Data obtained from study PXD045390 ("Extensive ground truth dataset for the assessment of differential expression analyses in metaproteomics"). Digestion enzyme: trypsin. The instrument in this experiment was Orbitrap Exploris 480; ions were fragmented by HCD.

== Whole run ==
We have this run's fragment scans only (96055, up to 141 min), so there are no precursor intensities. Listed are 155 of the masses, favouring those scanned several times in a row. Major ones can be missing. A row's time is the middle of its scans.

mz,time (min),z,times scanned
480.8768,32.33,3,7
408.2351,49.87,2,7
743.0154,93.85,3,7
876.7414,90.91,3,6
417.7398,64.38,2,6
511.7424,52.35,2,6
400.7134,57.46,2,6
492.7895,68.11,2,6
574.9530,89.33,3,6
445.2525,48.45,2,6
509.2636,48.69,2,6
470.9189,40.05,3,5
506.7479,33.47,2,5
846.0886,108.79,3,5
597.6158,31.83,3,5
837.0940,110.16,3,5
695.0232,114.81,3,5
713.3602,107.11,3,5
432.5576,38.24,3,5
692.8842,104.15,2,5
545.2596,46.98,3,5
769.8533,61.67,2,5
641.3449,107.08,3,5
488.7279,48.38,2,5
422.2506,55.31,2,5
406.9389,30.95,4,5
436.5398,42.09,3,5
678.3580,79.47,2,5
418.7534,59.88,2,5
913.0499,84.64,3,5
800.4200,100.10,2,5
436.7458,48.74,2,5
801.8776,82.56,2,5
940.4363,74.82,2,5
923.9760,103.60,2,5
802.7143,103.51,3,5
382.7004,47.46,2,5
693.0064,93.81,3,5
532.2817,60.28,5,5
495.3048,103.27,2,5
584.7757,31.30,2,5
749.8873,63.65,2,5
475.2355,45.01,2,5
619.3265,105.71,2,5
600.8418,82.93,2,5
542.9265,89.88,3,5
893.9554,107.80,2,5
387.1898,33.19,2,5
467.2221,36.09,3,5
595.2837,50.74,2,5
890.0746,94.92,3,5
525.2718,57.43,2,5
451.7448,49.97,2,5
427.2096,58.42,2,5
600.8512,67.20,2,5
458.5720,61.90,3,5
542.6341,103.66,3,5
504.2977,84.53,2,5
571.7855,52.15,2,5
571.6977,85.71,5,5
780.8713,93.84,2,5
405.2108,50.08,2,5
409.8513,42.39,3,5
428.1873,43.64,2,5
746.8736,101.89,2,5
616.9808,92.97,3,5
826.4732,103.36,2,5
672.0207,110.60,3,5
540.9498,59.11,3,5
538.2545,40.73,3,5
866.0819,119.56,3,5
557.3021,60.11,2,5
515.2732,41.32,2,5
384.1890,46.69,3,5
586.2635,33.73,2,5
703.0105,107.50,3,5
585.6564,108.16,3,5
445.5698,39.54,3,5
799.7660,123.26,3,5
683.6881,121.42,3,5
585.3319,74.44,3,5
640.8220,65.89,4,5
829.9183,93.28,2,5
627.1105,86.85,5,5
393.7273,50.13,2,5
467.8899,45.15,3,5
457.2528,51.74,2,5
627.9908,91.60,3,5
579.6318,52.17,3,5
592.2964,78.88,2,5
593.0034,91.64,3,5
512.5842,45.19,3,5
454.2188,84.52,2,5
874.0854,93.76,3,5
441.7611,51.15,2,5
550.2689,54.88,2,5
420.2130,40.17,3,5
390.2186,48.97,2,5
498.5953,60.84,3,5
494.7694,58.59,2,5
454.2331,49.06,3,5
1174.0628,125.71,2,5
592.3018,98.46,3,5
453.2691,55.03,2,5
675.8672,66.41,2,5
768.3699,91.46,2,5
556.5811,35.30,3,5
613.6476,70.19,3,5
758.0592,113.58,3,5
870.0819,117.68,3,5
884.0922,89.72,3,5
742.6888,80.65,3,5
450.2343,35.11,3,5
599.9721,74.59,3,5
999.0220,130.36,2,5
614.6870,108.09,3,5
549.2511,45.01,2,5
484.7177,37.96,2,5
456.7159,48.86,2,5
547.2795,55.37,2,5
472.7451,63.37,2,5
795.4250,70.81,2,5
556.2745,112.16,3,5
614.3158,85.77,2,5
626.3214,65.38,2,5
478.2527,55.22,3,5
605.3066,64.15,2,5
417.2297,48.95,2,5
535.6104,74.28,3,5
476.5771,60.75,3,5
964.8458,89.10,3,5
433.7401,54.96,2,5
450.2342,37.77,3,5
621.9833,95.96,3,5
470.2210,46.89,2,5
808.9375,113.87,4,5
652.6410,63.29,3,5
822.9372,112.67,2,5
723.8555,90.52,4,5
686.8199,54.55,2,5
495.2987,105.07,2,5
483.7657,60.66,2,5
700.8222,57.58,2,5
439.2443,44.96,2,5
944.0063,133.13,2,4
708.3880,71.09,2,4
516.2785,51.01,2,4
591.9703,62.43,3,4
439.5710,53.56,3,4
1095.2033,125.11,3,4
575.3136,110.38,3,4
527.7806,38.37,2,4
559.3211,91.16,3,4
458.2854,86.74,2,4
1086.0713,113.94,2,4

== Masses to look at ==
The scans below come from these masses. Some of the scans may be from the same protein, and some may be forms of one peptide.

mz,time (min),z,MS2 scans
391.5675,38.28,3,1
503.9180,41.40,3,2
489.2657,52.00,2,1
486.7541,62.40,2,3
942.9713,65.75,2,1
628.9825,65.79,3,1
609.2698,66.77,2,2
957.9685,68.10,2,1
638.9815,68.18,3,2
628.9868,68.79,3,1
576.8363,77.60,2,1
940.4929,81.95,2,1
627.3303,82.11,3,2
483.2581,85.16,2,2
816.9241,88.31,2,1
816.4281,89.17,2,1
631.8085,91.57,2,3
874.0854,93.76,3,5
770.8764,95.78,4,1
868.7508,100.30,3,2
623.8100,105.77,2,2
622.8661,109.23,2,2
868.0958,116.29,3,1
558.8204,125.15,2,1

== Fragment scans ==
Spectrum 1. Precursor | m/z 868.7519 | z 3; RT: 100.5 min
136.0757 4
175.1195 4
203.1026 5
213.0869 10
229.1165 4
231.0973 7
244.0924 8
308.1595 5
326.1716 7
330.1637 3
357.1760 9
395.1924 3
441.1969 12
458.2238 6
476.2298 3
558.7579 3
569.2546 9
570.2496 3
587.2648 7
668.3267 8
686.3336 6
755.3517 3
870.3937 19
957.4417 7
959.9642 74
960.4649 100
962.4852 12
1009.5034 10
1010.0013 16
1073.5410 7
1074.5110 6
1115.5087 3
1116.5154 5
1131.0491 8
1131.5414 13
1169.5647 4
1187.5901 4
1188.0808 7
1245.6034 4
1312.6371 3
Top hit: ETLDQVPEQYRPADGMWTGIAAR
Probability correct: 90%
Fragment ions: 960.46 [y17²⁺ M+1] | 959.96 [y17²⁺] | 1010.00 [y18²⁺ M+1] | 1131.54 [y11-NH3] | 441.20 [b4-H2O] | 962.49 [y9] | 1009.50 [y18²⁺] | 213.09 [b2-H2O] | 357.18 [int LDQ] | 569.25 [b5-H2O] | 668.33 [b6-H2O] | 244.09 [int DQ] | 1131.05 [y20²⁺] | 1073.54 [y19²⁺] | 587.26 [b5] | 326.17 [b3-H2O] | 231.10 [b2] | 458.22 [int TLDQ] | 686.33 [b6] | 203.10 [a2] | 229.12 [int LD] | 1187.59 [y21²⁺] | 1245.60 [y12] | 136.08 [immonium Y] | 175.12 [y1] | 330.16 [int TLD] | 570.25 [b5-NH3]

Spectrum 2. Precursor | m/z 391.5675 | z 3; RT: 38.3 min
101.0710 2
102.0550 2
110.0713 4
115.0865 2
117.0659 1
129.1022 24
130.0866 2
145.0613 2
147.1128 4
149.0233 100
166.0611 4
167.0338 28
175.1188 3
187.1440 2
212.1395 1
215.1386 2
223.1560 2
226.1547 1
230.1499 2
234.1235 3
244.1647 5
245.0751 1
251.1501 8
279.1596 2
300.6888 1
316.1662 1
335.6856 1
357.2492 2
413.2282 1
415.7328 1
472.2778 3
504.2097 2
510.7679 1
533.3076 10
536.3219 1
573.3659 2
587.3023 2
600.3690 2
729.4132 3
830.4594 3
Top hit: TKLTEDKLPK
Probability correct: 90%
Fragment ions: 129.10 [y1-H2O] | 244.16 [y2] | 147.11 [y1] | 472.28 [y8²⁺] | 830.46 [y7] | 729.41 [y6] | 230.15 [b2] | 130.09 [y1-NH3] | 357.25 [y3] | 102.06 [immonium E] | 600.37 [y5] | 300.69 [y5²⁺] | 415.73 [y7²⁺] | 226.15 [y2-H2O] | 212.14 [b2-H2O] | 536.32 [y9²⁺]

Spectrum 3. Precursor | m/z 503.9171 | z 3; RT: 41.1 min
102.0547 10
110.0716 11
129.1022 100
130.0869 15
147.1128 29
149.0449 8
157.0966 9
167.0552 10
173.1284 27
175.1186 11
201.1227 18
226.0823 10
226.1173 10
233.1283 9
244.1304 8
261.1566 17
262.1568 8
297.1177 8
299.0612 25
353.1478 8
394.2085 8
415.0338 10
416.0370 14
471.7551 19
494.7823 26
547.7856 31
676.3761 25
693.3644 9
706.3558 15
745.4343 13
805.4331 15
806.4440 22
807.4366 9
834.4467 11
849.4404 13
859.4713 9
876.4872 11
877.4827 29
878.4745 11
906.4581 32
Top hit: ENATPYKGNSVAMK
Probability correct: 90%
Fragment ions: 129.10 [y1-H2O] | 547.79 [y10²⁺] | 147.11 [y1] | 706.36 [y7] | 130.09 [y1-NH3] | 834.45 [y8] | 102.05 [a1] | 226.08 [b2-H2O] | 297.12 [b3-H2O]

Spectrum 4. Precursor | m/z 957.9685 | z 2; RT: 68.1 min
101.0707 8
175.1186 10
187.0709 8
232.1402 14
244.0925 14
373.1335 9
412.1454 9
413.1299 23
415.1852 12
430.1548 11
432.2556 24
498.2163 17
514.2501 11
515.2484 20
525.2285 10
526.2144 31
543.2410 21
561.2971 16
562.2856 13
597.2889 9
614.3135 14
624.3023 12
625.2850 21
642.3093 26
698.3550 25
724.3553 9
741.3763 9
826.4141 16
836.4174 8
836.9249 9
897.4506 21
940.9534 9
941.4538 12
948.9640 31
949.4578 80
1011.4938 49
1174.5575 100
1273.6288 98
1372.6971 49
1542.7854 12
Top hit: QDEGLVVYNAQHESLGR
Probability correct: 99%
Fragment ions: 1174.56 [y10] | 1273.63 [y11] | 949.46 [p-NH3²⁺] | 1011.49 [y9] | 1372.70 [y12] | 948.96 [p-H2O²⁺] | 526.21 [b5-NH3] | 642.31 [b6] | 698.36 [y6] | 432.26 [y4] | 413.13 [b4-NH3] | 543.24 [b5] | 625.29 [b6-NH3] | 897.45 [y8] | 515.25 [a5] | 826.41 [y7] | 561.30 [y5] | 232.14 [y2] | 244.09 [b2] | 614.31 [a6] | 624.30 [b6-H2O] | 1542.79 [y14] | 430.15 [b4] | 175.12 [y1] | 525.23 [b5-H2O] | 836.92 [y15²⁺ M+1] | 724.36 [b7-NH3] | 741.38 [b7] | 412.15 [b4-H2O] | 373.13 [b3] | 836.42 [y15²⁺] | 187.07 [int EG] | 101.07 [a1]

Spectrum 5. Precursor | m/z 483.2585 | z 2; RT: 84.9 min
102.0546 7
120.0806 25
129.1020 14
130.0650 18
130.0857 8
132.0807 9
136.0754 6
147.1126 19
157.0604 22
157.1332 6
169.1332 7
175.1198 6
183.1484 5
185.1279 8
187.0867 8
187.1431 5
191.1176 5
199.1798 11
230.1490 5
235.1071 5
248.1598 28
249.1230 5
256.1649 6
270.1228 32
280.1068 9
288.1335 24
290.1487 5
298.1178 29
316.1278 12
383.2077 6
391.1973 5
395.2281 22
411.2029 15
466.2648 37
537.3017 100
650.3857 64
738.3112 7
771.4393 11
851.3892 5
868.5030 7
Top hit: EWIAAFTK
Probability correct: 99%
Fragment ions: 537.30 [y5] | 650.39 [y6] | 466.26 [y4] | 298.12 [b2-H2O] | 248.16 [y2] | 120.08 [immonium F] | 288.13 [a2] | 395.23 [y3] | 147.11 [y1] | 411.20 [b3-H2O] | 129.10 [y1-H2O] | 316.13 [b2] | 130.09 [y1-NH3] | 185.13 [int IA] | 102.05 [a1] | 157.13 [int IA-CO] | 256.16 [int IAA] | 230.15 [y2-H2O] | 391.20 [int AAFT] | 249.12 [int FT] | 290.15 [int AAF]

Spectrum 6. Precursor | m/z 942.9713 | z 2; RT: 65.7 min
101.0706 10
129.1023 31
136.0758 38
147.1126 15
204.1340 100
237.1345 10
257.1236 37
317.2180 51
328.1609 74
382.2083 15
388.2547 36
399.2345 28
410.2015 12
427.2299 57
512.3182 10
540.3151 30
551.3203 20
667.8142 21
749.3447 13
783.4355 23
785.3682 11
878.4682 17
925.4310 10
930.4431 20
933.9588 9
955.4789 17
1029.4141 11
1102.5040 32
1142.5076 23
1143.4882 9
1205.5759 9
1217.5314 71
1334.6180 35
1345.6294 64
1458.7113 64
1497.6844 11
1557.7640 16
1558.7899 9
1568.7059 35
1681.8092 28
Top hit: AGQAVLKDGDSYEYAIGK
Probability correct: 99%
Fragment ions: 204.13 [y2] | 328.16 [b4] | 1217.53 [y11] | 1345.63 [y12] | 1458.71 [y13] | 427.23 [b5] | 317.22 [y3] | 136.08 [immonium Y] | 257.12 [b3] | 388.25 [y4] | 1334.62 [b13] | 1102.50 [y10] | 129.10 [y1-H2O] | 540.32 [b6] | 399.23 [a5] | 1681.81 [b16] | 783.44 [b8] | 667.81 [b13²⁺] | 551.32 [y5] | 955.48 [b10] | 1557.76 [y14] | 147.11 [y1] | 749.34 [b14²⁺] | 410.20 [b5-NH3] | 1497.68 [b14] | 512.32 [a6] | 101.07 [a2] | 933.96 [p-H2O²⁺] | 1205.58 [b12]

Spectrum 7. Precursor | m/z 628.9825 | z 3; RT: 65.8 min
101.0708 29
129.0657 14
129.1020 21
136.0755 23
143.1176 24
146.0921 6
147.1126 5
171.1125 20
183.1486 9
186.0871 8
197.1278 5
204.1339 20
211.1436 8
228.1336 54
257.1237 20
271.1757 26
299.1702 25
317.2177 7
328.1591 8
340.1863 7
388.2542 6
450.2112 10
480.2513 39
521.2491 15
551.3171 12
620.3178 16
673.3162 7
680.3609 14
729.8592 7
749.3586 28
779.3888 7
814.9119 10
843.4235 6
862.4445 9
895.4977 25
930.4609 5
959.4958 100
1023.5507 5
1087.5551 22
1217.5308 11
Same neutral mass as scan 6, at another charge and at about the same time. The peaks in common include that scan's b3, b4, y1, y2, y3, y4, y5 and y11.
Top hit: AGQAVLKDGDSYEYAIGK
Probability correct: 99%
Fragment ions: 101.07 [a2] | 136.08 [immonium Y] | 129.10 [y1-H2O] | 257.12 [b3] | 204.13 [y2] | 129.07 [b2] | 680.36 [y6] | 551.32 [y5] | 1217.53 [y11] | 814.91 [y15²⁺] | 328.16 [b4] | 673.32 [y12²⁺] | 317.22 [y3] | 729.86 [y13²⁺] | 779.39 [y14²⁺] | 388.25 [y4] | 843.42 [y7] | 930.46 [y8] | 147.11 [y1]
Further peaks fit a co-eluting peptide: AVGAPIEVAGM(+15.99)AR (2+), giving 171.11 [b2] | 228.13 [b3] | 299.17 [b4] | 450.21 [y4] | 521.25 [y5] | 620.32 [y6] | 749.36 [y7] | 862.44 [y8] | 959.50 [y9] | 1087.56 [y11]

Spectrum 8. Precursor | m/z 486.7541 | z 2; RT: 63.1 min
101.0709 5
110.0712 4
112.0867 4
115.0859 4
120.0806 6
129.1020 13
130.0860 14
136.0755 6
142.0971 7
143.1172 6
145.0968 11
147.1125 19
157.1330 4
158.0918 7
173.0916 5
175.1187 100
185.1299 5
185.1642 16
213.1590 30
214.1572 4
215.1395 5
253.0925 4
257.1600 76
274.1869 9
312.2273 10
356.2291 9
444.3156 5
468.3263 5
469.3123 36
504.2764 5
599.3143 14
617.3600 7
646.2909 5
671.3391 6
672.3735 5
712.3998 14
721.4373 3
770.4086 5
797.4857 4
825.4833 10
Top hit: TTVFVYDK
Probability correct: 90%
Fragment ions: 147.11 [y1] | 130.09 [y1-NH3] | 129.10 [y1-H2O] | 671.34 [y5] | 120.08 [immonium F] | 136.08 [immonium Y] | 770.41 [y6]

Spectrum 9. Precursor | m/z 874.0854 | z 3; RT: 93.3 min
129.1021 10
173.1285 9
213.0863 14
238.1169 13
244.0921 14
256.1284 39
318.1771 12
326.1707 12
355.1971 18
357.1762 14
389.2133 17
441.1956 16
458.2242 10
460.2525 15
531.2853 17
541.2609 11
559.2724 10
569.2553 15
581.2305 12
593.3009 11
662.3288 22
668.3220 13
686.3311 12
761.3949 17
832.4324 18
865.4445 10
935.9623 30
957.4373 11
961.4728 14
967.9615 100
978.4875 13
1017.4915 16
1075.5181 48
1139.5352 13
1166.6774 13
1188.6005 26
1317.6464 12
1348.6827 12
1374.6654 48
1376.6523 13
Relative to scan 1, this peptide measures about 16.00 Da heavier. Recurring here: that scan's b6. Shifted by that mass, divided by the ion's charge: scan 1's y9 to 978.49, y17²⁺ to 967.96, y18²⁺ to 1017.49.
Top hit: ETLDQVPEQYRPADGM(+15.99)WTGIAAR
Probability correct: 60%
Alternatives: none of these 40%
Fragment ions: 967.96 [y17²⁺] | 1075.52 [y10-H2O] | 935.96 [y17-CH4SO²⁺] | 1017.49 [y18²⁺] | 441.20 [b4-H2O] | 569.26 [b5-H2O] | 357.18 [int LDQ] | 213.09 [b2-H2O] | 961.47 [y9-NH3] | 244.09 [int ADG] | 668.32 [b6-H2O] | 978.49 [y9] | 326.17 [b3-H2O] | 686.33 [b6] | 458.22 [int TLDQ]
Further peaks fit a co-eluting peptide: ATTVGEINEAVMAAANGK (2+), giving 318.18 [y3] | 389.21 [y4] | 460.25 [y5] | 531.29 [y6] | 559.27 [b6] | 662.33 [y7] | 761.39 [y8] | 832.43 [y9] | 1188.60 [y12] | 1317.65 [y13] | 1374.67 [y14]

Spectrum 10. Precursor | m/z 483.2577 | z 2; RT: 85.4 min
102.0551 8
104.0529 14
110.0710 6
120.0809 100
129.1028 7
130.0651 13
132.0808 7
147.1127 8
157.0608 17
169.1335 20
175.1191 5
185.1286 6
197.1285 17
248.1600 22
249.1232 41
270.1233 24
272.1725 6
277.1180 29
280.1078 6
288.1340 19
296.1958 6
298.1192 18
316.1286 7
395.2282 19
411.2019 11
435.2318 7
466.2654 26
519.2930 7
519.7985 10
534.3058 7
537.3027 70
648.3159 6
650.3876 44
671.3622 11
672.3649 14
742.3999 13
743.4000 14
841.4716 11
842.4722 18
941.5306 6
The same precursor as scan 5 and at about the same time. Shared peaks include scan 5's b2, y1, y2, y3, y4, y5 and y6.
Top hit: EWIAAFTK
Probability correct: 99%
Fragment ions: 120.08 [immonium F] | 537.30 [y5] | 650.39 [y6] | 249.12 [int FT] | 466.27 [y4] | 248.16 [y2] | 395.23 [y3] | 288.13 [a2] | 298.12 [b2-H2O] | 411.20 [b3-H2O] | 102.06 [a1] | 147.11 [y1] | 316.13 [b2] | 129.10 [y1-H2O] | 519.29 [y5-H2O] | 185.13 [int IA]
Further peaks fit a co-eluting peptide: FEMPVVAHVYPR (3+), giving 175.12 [y1] | 272.17 [y2] | 277.12 [b2] | 435.23 [y3] | 534.31 [y4] | 671.36 [y5] | 742.40 [y6] | 841.47 [y7]

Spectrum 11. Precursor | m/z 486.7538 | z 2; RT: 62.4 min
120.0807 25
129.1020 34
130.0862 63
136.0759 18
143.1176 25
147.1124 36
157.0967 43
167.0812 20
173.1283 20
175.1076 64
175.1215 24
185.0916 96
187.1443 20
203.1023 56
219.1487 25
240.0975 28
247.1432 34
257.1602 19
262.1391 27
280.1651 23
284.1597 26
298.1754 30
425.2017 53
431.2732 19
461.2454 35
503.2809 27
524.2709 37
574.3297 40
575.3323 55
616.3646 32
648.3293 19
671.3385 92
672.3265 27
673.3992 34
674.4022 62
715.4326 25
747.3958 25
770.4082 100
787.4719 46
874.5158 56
The same precursor as scan 8. Shared peaks include scan 8's y1, y5 and y6.
Top hit: TTVFVYDK
Probability correct: 99%
Fragment ions: 770.41 [y6] | 185.09 [b2-H2O] | 671.34 [y5] | 175.11 [a2] | 130.09 [y1-NH3] | 203.10 [b2] | 425.20 [y3] | 524.27 [y4] | 147.11 [y1] | 129.10 [y1-H2O] | 247.14 [int VF] | 262.14 [y2] | 284.16 [b3-H2O] | 120.08 [immonium F] | 219.15 [int VF-CO] | 136.08 [immonium Y]

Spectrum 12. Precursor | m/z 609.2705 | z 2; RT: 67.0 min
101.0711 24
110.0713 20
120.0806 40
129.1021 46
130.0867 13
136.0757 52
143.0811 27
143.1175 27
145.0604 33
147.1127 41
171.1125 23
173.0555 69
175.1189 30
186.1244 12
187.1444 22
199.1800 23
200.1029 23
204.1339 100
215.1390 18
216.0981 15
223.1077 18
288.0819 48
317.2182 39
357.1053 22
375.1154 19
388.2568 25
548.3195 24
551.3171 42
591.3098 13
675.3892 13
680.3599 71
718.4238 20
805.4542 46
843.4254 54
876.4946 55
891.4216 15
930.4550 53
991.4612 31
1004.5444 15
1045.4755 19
Relative to scan 7, this peptide measures about 667.40 Da lighter. Recurring here: scan 7's y1, y2, y3, y4, y5, y6, y7 and y8.
Top hit: DGDSYEYAIGK
Probability correct: 99%
Fragment ions: 204.13 [y2] | 680.36 [y6] | 173.06 [b2] | 843.43 [y7] | 930.46 [y8] | 136.08 [immonium Y] | 288.08 [b3] | 129.10 [y1-H2O] | 551.32 [y5] | 147.11 [y1] | 317.22 [y3] | 145.06 [a2] | 143.12 [int IG-CO] | 388.26 [y4] | 171.11 [int IG] | 357.11 [b4-H2O] | 1045.48 [y9] | 375.12 [b4] | 130.09 [y1-NH3] | 186.12 [y2-H2O]
Further peaks fit a co-eluting peptide: AAAQASGLPLYR (2+), giving 143.08 [b2] | 175.12 [y1] | 548.32 [y4] | 718.42 [y6] | 805.45 [y7] | 876.49 [y8] | 1004.54 [y9]

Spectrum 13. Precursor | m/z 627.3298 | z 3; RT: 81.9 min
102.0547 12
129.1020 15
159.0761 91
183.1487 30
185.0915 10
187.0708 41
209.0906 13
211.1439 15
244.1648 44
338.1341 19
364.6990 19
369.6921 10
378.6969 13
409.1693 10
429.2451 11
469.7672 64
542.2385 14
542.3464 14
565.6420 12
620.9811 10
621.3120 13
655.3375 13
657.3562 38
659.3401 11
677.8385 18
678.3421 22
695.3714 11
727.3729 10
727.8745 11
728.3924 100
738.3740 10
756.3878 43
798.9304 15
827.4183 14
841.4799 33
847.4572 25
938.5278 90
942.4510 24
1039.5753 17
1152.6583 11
Top hit: DAPSNDKLTPLADLNAPK
Probability correct: 99%
Fragment ions: 728.39 [y7] | 159.08 [a2] | 938.53 [y9] | 469.77 [y9²⁺] | 244.16 [y2] | 187.07 [b2] | 657.36 [y6] | 841.48 [y8] | 183.15 [int PL-CO] | 847.46 [y16²⁺] | 942.45 [b9] | 364.70 [y7²⁺] | 1039.58 [y10] | 211.14 [int PL] | 129.10 [y1-H2O] | 798.93 [y15²⁺] | 655.34 [int PSNDKL] | 1152.66 [y11] | 429.25 [y4] | 185.09 [int PS]

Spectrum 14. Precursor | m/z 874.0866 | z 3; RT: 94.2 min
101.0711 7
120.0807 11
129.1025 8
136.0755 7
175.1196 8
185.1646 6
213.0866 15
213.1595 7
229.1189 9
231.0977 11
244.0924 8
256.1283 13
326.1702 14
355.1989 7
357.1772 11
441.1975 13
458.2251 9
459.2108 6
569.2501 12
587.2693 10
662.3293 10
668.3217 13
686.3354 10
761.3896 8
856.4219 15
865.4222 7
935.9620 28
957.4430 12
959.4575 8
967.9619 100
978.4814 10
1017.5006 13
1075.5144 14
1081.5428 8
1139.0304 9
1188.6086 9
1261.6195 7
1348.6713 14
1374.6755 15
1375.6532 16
Against scan 1, the neutral mass is about 16.00 Da heavier. Recurring here: scan 1's b2, b5, b6 and y1. Shifted by that mass, divided by the ion's charge: that scan's y9 to 978.48, y12 to 1261.62, y17²⁺ to 967.96, y18²⁺ to 1017.50, y19²⁺ to 1081.54.
Top hit: ETLDQVPEQYRPADGM(+15.99)WTGIAAR
Probability correct: 90%
Fragment ions: 967.96 [y17²⁺] | 935.96 [y17-CH4SO²⁺] | 213.09 [b2-H2O] | 326.17 [b3-H2O] | 1075.51 [y10-H2O] | 668.32 [b6-H2O] | 441.20 [b4-H2O] | 1017.50 [y18²⁺] | 569.25 [b5-H2O] | 357.18 [int LDQ] | 231.10 [b2] | 587.27 [b5] | 978.48 [y9] | 686.34 [b6] | 458.23 [int TLDQ] | 1139.03 [y20²⁺] | 229.12 [int LD] | 244.09 [int DQ] | 1081.54 [y19²⁺] | 175.12 [y1] | 959.46 [y17-NH3²⁺] | 1261.62 [y12] | 136.08 [immonium Y] | 101.07 [immonium Q] | 459.21 [b4]

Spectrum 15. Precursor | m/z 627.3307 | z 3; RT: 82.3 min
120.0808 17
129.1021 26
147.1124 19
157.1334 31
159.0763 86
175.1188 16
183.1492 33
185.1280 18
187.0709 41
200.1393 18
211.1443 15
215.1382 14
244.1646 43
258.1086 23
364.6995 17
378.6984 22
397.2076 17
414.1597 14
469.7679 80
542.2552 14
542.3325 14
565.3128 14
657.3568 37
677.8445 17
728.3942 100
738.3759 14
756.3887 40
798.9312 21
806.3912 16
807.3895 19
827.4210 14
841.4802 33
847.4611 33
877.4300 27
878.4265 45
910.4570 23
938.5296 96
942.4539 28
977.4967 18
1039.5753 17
Same precursor as scan 13 and at about the same time. Recurring here: that scan's y7, y7²⁺, y8, y9, y9²⁺, y10, y15²⁺ and y16²⁺.
Top hit: DAPSNDKLTPLADLNAPK
Probability correct: 99%
Fragment ions: 728.39 [y7] | 938.53 [y9] | 159.08 [a2] | 469.77 [y9²⁺] | 244.16 [y2] | 187.07 [b2] | 657.36 [y6] | 183.15 [int PL-CO] | 841.48 [y8] | 847.46 [y16²⁺] | 157.13 [int LA-CO] | 942.45 [b9] | 129.10 [y1-H2O] | 798.93 [y15²⁺] | 147.11 [y1] | 185.13 [int LA] | 397.21 [int PLAD] | 1039.58 [y10] | 364.70 [y7²⁺] | 211.14 [int PL] | 414.16 [int PSND] | 542.26 [int PSNDK] | 542.33 [y5] | 215.14 [int LT]

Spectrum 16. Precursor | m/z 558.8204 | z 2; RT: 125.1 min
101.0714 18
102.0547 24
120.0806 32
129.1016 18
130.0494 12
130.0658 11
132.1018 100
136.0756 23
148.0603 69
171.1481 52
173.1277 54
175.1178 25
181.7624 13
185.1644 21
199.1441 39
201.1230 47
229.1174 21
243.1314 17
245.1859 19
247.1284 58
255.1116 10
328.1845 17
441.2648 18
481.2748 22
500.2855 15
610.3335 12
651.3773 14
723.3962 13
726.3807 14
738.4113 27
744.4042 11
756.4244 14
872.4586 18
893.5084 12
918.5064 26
Top hit: VVELMTAAGLI
Probability correct: 99%
Fragment ions: 132.10 [y1] | 171.15 [a2] | 199.14 [b2] | 918.51 [y9] | 102.05 [immonium E] | 245.19 [y2] | 872.46 [b9] | 441.26 [b4] | 328.18 [b3] | 726.38 [b7-H2O] | 744.40 [b7]

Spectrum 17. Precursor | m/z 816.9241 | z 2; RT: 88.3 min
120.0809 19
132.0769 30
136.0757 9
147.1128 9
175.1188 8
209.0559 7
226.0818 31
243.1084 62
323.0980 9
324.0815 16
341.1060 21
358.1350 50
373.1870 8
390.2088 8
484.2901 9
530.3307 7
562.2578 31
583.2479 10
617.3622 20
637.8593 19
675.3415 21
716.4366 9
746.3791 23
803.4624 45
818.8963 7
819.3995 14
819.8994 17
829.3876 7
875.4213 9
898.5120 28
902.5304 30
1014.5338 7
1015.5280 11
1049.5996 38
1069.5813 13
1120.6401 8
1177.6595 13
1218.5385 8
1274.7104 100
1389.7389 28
Top hit: NQDPGAFVSVSGGGVLK as its M+1 isotope
Probability correct: 99%
Fragment ions: 1274.71 [y14] | 243.11 [b2] | 358.14 [b3] | 803.46 [y9] | 1049.60 [y11] | 226.08 [b2-NH3] | 902.53 [y10] | 1389.74 [y15] | 341.11 [b3-NH3] | 617.36 [y7] | 120.08 [immonium F] | 637.86 [y14²⁺] | 1177.66 [y13] | 583.25 [b6] | 147.11 [y1] | 716.44 [y8] | 373.19 [int PGAF] | 1120.64 [y12] | 829.39 [b8] | 530.33 [y6]

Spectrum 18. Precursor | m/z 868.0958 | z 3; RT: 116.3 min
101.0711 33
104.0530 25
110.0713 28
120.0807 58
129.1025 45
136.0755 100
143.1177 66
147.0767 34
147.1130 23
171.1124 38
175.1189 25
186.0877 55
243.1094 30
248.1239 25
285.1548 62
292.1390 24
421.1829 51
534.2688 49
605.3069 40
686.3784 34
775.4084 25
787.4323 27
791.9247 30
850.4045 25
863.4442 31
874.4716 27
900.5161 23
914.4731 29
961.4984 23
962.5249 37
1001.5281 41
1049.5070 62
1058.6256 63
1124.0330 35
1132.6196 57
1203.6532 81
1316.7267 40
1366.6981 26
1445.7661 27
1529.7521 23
Top hit: no reliable match

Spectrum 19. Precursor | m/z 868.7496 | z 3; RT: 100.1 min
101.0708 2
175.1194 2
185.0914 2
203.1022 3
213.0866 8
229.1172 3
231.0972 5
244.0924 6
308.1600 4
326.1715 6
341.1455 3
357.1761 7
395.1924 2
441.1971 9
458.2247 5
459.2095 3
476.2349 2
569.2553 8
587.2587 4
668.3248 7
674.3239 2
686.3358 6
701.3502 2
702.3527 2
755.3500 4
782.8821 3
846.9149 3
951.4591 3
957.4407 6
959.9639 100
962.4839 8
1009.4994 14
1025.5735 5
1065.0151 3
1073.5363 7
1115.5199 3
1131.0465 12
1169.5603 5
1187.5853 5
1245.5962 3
Same precursor as scan 1 and at about the same time. Shared peaks include scan 1's y1, y9, y12, y17²⁺, y18²⁺, y19²⁺, y20²⁺ and y21²⁺.
Top hit: ETLDQVPEQYRPADGMWTGIAAR
Probability correct: 90%
Fragment ions: 959.96 [y17²⁺] | 1009.50 [y18²⁺] | 1131.05 [y20²⁺] | 441.20 [b4-H2O] | 962.48 [y9] | 213.09 [b2-H2O] | 569.26 [b5-H2O] | 357.18 [int LDQ] | 1073.54 [y19²⁺] | 668.32 [b6-H2O] | 686.34 [b6] | 244.09 [int DQ] | 326.17 [b3-H2O] | 231.10 [b2] | 458.22 [int TLDQ] | 1187.59 [y21²⁺] | 587.26 [b5] | 459.21 [b4] | 951.46 [y17-NH3²⁺] | 846.91 [y15²⁺] | 203.10 [a2] | 229.12 [int LD] | 1065.02 [y19-NH3²⁺] | 341.15 [int PADG] | 782.88 [y14²⁺] | 1245.60 [y12] | 101.07 [immonium Q] | 701.35 [y13²⁺] | 175.12 [y1] | 674.32 [int PEQYR]

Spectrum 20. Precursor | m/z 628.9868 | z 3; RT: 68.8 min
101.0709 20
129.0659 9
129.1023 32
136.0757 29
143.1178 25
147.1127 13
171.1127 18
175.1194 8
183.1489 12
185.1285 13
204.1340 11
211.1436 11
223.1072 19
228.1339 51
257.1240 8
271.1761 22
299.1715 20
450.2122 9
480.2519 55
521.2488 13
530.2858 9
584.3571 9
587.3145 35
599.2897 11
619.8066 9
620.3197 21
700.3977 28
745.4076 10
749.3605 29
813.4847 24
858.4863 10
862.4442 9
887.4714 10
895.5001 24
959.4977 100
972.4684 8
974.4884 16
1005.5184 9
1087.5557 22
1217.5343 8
Same neutral mass as scan 6, in a different charge state, but 3 min later. Shared peaks include that scan's b3, y1, y2 and y11.
Top hit: AGQAVLKDGDSYEYAIGK
Probability correct: 90%
Fragment ions: 129.10 [y1-H2O] | 136.08 [immonium Y] | 101.07 [a2] | 147.11 [y1] | 204.13 [y2] | 129.07 [b2] | 257.12 [b3] | 1217.53 [y11]
Further peaks fit a co-eluting peptide: AVGAPIEVAGM(+15.99)AR (2+), giving 171.11 [b2] | 175.12 [y1] | 228.13 [b3] | 299.17 [b4] | 450.21 [y4] | 521.25 [y5] | 620.32 [y6] | 749.36 [y7] | 862.44 [y8] | 959.50 [y9] | 1087.56 [y11]

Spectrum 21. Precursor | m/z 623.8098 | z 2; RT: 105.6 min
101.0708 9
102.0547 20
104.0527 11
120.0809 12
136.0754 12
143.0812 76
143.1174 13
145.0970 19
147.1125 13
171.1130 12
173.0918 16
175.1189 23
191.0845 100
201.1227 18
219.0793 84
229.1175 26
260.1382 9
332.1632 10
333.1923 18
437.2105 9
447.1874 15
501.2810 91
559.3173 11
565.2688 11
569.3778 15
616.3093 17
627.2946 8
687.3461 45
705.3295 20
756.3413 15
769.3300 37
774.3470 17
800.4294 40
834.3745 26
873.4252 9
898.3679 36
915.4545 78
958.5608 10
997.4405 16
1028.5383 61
Top hit: SMLDLADPAWK
Probability correct: 99%
Fragment ions: 191.08 [a2] | 501.28 [y4] | 219.08 [b2] | 915.45 [y8] | 1028.54 [y9] | 687.35 [y6] | 800.43 [y7] | 229.12 [int LD] | 333.19 [y2] | 201.12 [int LD-CO] | 616.31 [y5] | 447.19 [b4] | 147.11 [y1] | 104.05 [immonium M] | 332.16 [b3]
Further peaks fit a co-eluting peptide: TAETELEVVEGM(+15.99)QFDR (3+), giving 173.09 [b2] | 175.12 [y1] | 437.21 [y3] | 565.27 [y4] | 769.33 [y6] | 774.35 [b7] | 898.37 [y7] | 997.44 [y8]

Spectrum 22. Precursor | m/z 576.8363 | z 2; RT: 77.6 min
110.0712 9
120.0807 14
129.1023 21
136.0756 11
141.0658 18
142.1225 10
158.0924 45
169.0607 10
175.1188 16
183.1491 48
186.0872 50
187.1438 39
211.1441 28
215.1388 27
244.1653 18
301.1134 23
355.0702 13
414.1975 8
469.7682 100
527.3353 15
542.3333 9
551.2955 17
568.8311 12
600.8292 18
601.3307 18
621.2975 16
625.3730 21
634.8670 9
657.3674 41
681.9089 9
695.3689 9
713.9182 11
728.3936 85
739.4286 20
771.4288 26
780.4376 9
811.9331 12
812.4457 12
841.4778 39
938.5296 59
Relative to scan 13, this peptide measures about 727.31 Da lighter. Shared peaks include that scan's y2, y7, y8, y9 and y9²⁺. Shifted by that mass: scan 13's b9 to 215.14 (b2 here).
Top hit: LTPLADLNAPK
Probability correct: 99%
Fragment ions: 469.77 [y9²⁺] | 728.39 [y7] | 938.53 [y9] | 186.09 [int NA] | 183.15 [int PL-CO] | 158.09 [int NA-CO] | 187.14 [a2] | 841.48 [y8] | 211.14 [int PL] | 215.14 [b2] | 129.10 [y1-H2O] | 244.17 [y2] | 542.33 [y5] | 414.20 [int ADLN]

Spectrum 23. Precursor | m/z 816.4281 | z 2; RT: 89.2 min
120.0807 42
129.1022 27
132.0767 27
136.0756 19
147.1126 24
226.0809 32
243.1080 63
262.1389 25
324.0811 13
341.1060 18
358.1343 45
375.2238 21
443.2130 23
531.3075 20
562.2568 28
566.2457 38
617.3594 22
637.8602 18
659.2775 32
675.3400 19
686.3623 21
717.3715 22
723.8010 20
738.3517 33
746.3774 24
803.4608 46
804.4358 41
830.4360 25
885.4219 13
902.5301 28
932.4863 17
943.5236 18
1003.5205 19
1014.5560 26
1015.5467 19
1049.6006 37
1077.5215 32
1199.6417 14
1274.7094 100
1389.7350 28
Top hit: NQDPGAFVSVSGGGVLK
Probability correct: 90%
Fragment ions: 1274.71 [y14] | 243.11 [b2] | 803.46 [y9] | 358.13 [b3] | 120.08 [immonium F] | 1049.60 [y11] | 226.08 [b2-NH3] | 1389.74 [y15] | 902.53 [y10] | 129.10 [y1-H2O] | 147.11 [y1] | 617.36 [y7] | 686.36 [y15-H2O²⁺] | 341.11 [b3-NH3] | 637.86 [y14²⁺]
Further peaks fit a co-eluting peptide: TLDRDHFMDADEAQSWGVIDK (3+), giving 262.14 [y2] | 375.22 [y3] | 738.35 [b6] | 885.42 [b7] | 932.49 [y8] | 1003.52 [y9]

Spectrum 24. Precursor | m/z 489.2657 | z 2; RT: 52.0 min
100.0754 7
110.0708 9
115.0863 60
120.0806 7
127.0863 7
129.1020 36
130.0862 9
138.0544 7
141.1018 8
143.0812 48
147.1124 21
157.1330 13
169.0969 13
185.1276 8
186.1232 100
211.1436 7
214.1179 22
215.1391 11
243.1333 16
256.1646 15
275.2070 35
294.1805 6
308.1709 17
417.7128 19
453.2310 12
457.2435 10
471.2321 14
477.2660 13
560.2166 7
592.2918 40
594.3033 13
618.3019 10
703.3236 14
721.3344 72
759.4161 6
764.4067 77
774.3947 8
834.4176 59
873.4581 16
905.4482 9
Top hit: NVGLHYFK
Probability correct: 99%
Fragment ions: 186.12 [a2] | 764.41 [y6] | 129.10 [y1-H2O] | 214.12 [b2] | 147.11 [y1] | 308.17 [int GLH] | 471.23 [int GLHY] | 594.30 [y4] | 457.24 [y3] | 130.09 [y1-NH3] | 110.07 [immonium H] | 120.08 [immonium F] | 294.18 [y2]

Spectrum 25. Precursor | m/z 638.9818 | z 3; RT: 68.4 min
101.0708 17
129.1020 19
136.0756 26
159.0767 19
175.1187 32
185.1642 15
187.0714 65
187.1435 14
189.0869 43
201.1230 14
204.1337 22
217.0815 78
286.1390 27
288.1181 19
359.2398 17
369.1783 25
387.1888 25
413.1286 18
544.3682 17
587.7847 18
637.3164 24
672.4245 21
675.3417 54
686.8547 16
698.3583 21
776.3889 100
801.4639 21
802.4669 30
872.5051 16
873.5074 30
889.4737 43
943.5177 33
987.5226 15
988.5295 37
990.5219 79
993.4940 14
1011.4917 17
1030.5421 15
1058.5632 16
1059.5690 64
The same neutral mass as scan 4, in a different charge state and at about the same time. The peaks in common include that scan's y1, y6 and y9.
Top hit: QDEGLVVYNAQHESLGR
Probability correct: 90%
Fragment ions: 175.12 [y1] | 136.08 [immonium Y] | 637.32 [y11²⁺] | 698.36 [y6] | 587.78 [y10²⁺] | 413.13 [b4-NH3] | 101.07 [a1] | 1011.49 [y9] | 686.85 [y12²⁺] | 993.49 [y9-H2O]

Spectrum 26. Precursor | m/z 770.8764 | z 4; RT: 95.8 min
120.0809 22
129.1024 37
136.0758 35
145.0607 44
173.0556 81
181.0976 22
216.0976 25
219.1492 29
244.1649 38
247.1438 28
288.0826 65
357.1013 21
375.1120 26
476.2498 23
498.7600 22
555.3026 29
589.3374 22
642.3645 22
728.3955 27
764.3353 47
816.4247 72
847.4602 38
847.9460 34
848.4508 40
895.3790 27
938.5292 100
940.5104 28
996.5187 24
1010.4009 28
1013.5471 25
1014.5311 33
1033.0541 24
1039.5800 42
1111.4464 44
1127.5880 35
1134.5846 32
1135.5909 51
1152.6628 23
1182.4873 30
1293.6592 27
Top hit: DGDSYEYAIGKDAPSNDKLTPLADLNAPK as its M+2 isotope
Probability correct: 85%
Alternatives: none of these 15%
Fragment ions: 938.53 [y9] | 173.06 [b2] | 288.08 [b3] | 145.06 [a2] | 1039.58 [y10] | 244.16 [y2] | 847.46 [y16²⁺] | 129.10 [y1-H2O] | 136.08 [immonium Y] | 1182.49 [b11-NH3] | 728.40 [y7] | 375.11 [b4] | 1033.05 [y20²⁺] | 1152.66 [y11] | 357.10 [b4-H2O]

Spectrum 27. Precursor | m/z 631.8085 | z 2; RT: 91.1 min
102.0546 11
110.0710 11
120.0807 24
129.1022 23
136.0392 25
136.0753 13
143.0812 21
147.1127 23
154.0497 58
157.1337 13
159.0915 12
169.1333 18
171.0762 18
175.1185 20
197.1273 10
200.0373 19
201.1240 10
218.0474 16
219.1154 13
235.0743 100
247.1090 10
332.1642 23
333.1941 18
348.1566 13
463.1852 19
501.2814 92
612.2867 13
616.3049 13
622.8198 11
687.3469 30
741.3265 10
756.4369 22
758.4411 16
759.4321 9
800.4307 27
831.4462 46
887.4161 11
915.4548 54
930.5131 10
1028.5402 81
Relative to scan 21, this peptide measures about 16.00 Da heavier. Recurring here: that scan's y1, y2, y4, y5, y6, y7, y8 and y9. Moved by the same mass: that scan's b2 to 235.07, b3 to 348.16, b4 to 463.19.
Top hit: SM(+15.99)LDLADPAWK
Probability correct: 99%
Fragment ions: 235.07 [b2] | 501.28 [y4] | 1028.54 [y9] | 915.45 [y8] | 687.35 [y6] | 800.43 [y7] | 147.11 [y1] | 129.10 [y1-H2O] | 463.19 [b4] | 333.19 [y2] | 171.08 [b2-CH4SO] | 348.16 [b3] | 616.30 [y5] | 159.09 [immonium W]

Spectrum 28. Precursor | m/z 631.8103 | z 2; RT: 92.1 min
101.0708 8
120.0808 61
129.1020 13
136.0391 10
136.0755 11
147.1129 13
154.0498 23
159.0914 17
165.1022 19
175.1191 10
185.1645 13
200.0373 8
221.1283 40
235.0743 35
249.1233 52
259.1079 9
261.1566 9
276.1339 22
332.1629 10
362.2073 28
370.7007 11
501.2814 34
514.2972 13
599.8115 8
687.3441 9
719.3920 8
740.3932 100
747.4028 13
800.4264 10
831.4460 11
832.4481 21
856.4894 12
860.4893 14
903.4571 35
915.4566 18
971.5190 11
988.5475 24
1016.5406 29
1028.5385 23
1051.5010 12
Same precursor as scan 27. The peaks in common include scan 27's b2, y1, y4, y6, y7, y8 and y9.
Top hit: SM(+15.99)LDLADPAWK
Probability correct: 99%
Fragment ions: 235.07 [b2] | 501.28 [y4] | 1028.54 [y9] | 915.46 [y8] | 159.09 [immonium W] | 147.11 [y1] | 129.10 [y1-H2O] | 800.43 [y7] | 687.34 [y6] | 599.81 [p-CH4SO²⁺]

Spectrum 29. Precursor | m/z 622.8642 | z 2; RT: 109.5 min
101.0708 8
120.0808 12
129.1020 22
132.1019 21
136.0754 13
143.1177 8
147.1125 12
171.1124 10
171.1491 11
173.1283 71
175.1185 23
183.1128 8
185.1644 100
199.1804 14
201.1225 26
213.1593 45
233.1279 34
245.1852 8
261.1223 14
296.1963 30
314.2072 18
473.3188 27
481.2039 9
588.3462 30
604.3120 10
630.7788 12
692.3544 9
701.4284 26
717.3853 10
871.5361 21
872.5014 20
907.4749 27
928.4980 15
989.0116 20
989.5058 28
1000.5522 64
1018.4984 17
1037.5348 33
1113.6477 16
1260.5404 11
Relative to scan 16, the neutral mass is about 128.09 Da heavier. The peaks in common include scan 16's y1 and y2. Shifted by that mass: scan 16's b7 to 872.50 (b8 here), b9 to 1000.55 (b10 here).
Top hit: KVVELMTAAGLI
Probability correct: 90%
Fragment ions: 1000.55 [b10] | 132.10 [y1] | 872.50 [b8] | 1113.65 [b11] | 245.19 [y2]
Further peaks fit a co-eluting peptide: LVTVPYANDREDLEGLLDAVKR (4+), giving 175.12 [y1] | 213.16 [b2] | 314.21 [b3] | 473.32 [y4] | 588.35 [y5] | 701.43 [y6] | 871.54 [y8]

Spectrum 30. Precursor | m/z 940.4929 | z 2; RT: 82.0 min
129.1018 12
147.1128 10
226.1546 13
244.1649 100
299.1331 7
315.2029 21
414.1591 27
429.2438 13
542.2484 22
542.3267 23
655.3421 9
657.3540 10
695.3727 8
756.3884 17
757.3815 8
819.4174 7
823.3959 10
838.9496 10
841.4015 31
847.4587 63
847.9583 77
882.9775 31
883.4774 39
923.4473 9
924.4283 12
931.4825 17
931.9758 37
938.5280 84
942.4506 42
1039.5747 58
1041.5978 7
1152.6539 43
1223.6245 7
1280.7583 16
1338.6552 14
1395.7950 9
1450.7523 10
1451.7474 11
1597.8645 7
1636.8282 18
The same neutral mass as scan 15, at another charge and at about the same time. The peaks in common include scan 15's b9, y1, y2, y5, y6, y9, y10 and y16²⁺.
Top hit: DAPSNDKLTPLADLNAPK
Probability correct: 99%
Fragment ions: 244.16 [y2] | 938.53 [y9] | 847.96 [y16²⁺ M+1] | 847.46 [y16²⁺] | 1039.57 [y10] | 1152.65 [y11] | 942.45 [b9] | 883.48 [y17²⁺ M+1] | 931.98 [p-NH3²⁺] | 882.98 [y17²⁺] | 841.40 [b8] | 414.16 [int PSND] | 542.33 [y5] | 315.20 [y3] | 1636.83 [b16] | 931.48 [p-H2O²⁺] | 1280.76 [y12] | 1338.66 [b13] | 226.15 [y2-H2O] | 429.24 [y4] | 129.10 [y1-H2O] | 924.43 [b9-H2O] | 1451.75 [b14] | 838.95 [y16-NH3²⁺] | 823.40 [b8-H2O] | 657.35 [y6] | 147.11 [y1] | 1395.80 [y13] | 655.34 [int PSNDKL] | 299.13 [int PSN] | 1223.62 [b12]

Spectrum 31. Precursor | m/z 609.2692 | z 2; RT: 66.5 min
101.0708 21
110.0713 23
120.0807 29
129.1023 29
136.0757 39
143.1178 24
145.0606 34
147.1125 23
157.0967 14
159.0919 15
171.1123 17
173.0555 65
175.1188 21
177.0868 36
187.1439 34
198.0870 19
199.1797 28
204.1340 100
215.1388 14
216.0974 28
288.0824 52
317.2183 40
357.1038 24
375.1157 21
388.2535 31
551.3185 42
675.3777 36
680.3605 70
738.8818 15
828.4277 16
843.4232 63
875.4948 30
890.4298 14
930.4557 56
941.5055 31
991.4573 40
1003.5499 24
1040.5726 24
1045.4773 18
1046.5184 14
Same precursor as scan 12 and at about the same time. The peaks in common include that scan's y2, y3, y4, y5, y6, y7, y8 and y9.
Top hit: DGDSYEYAIGK
Probability correct: 99%
Fragment ions: 204.13 [y2] | 680.36 [y6] | 173.06 [b2] | 843.42 [y7] | 930.46 [y8] | 288.08 [b3] | 551.32 [y5] | 317.22 [y3] | 136.08 [immonium Y] | 145.06 [a2] | 388.25 [y4] | 129.10 [y1-H2O] | 357.10 [b4-H2O] | 143.12 [int IG-CO] | 147.11 [y1] | 375.12 [b4] | 1045.48 [y9] | 171.11 [int IG]

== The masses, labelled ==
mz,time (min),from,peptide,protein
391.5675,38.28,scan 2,TKLTEDKLPK,fbpA
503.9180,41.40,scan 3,ENATPYKGNSVAMK,fbpA
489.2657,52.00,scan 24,NVGLHYFK,fbpA
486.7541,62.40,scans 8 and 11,TTVFVYDK,fbpA
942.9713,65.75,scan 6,AGQAVLKDGDSYEYAIGK,fbpA
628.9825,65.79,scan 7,AGQAVLKDGDSYEYAIGK,fbpA
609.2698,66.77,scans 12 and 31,DGDSYEYAIGK,fbpA
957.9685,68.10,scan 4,QDEGLVVYNAQHESLGR,fbpA
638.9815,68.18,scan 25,QDEGLVVYNAQHESLGR,fbpA
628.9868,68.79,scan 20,AGQAVLKDGDSYEYAIGK,fbpA
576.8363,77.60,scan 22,LTPLADLNAPK,fbpA
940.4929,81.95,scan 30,DAPSNDKLTPLADLNAPK,fbpA
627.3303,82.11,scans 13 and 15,DAPSNDKLTPLADLNAPK,fbpA
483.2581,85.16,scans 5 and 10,EWIAAFTK,fbpA
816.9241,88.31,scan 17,NQDPGAFVSVSGGGVLK as its M+1 isotope,fbpA
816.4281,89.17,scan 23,NQDPGAFVSVSGGGVLK,fbpA
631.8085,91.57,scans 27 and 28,SM(+15.99)LDLADPAWK,fbpA
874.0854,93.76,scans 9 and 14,ETLDQVPEQYRPADGM(+15.99)WTGIAAR,fbpA
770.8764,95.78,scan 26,DGDSYEYAIGKDAPSNDKLTPLADLNAPK as its M+2 isotope,fbpA
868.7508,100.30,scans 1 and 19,ETLDQVPEQYRPADGMWTGIAAR,fbpA
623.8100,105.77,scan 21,SMLDLADPAWK,fbpA
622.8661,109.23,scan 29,KVVELMTAAGLI,fbpA
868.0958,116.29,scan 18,unknown,-
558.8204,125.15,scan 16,VVELMTAAGLI,fbpA

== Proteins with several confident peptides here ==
- Scans 1, 2, 3, 4, 5, 6, 7, 8, 10, 11, 12, 13, 14, 15, 16, 17, 19, 20, 21, 22, 23, 24, 25, 26, 27, 28, 29, 30 and 31: 16 peptides of Iron(III)-binding periplasmic protein (fbpA, Q1MAH1, Rhizobium johnstonii). These scans cover residues 31-55, 110-161, 198-211, 241-265, 284-319 and 329-340 of its 340 residues. Scan 9 may belong here too.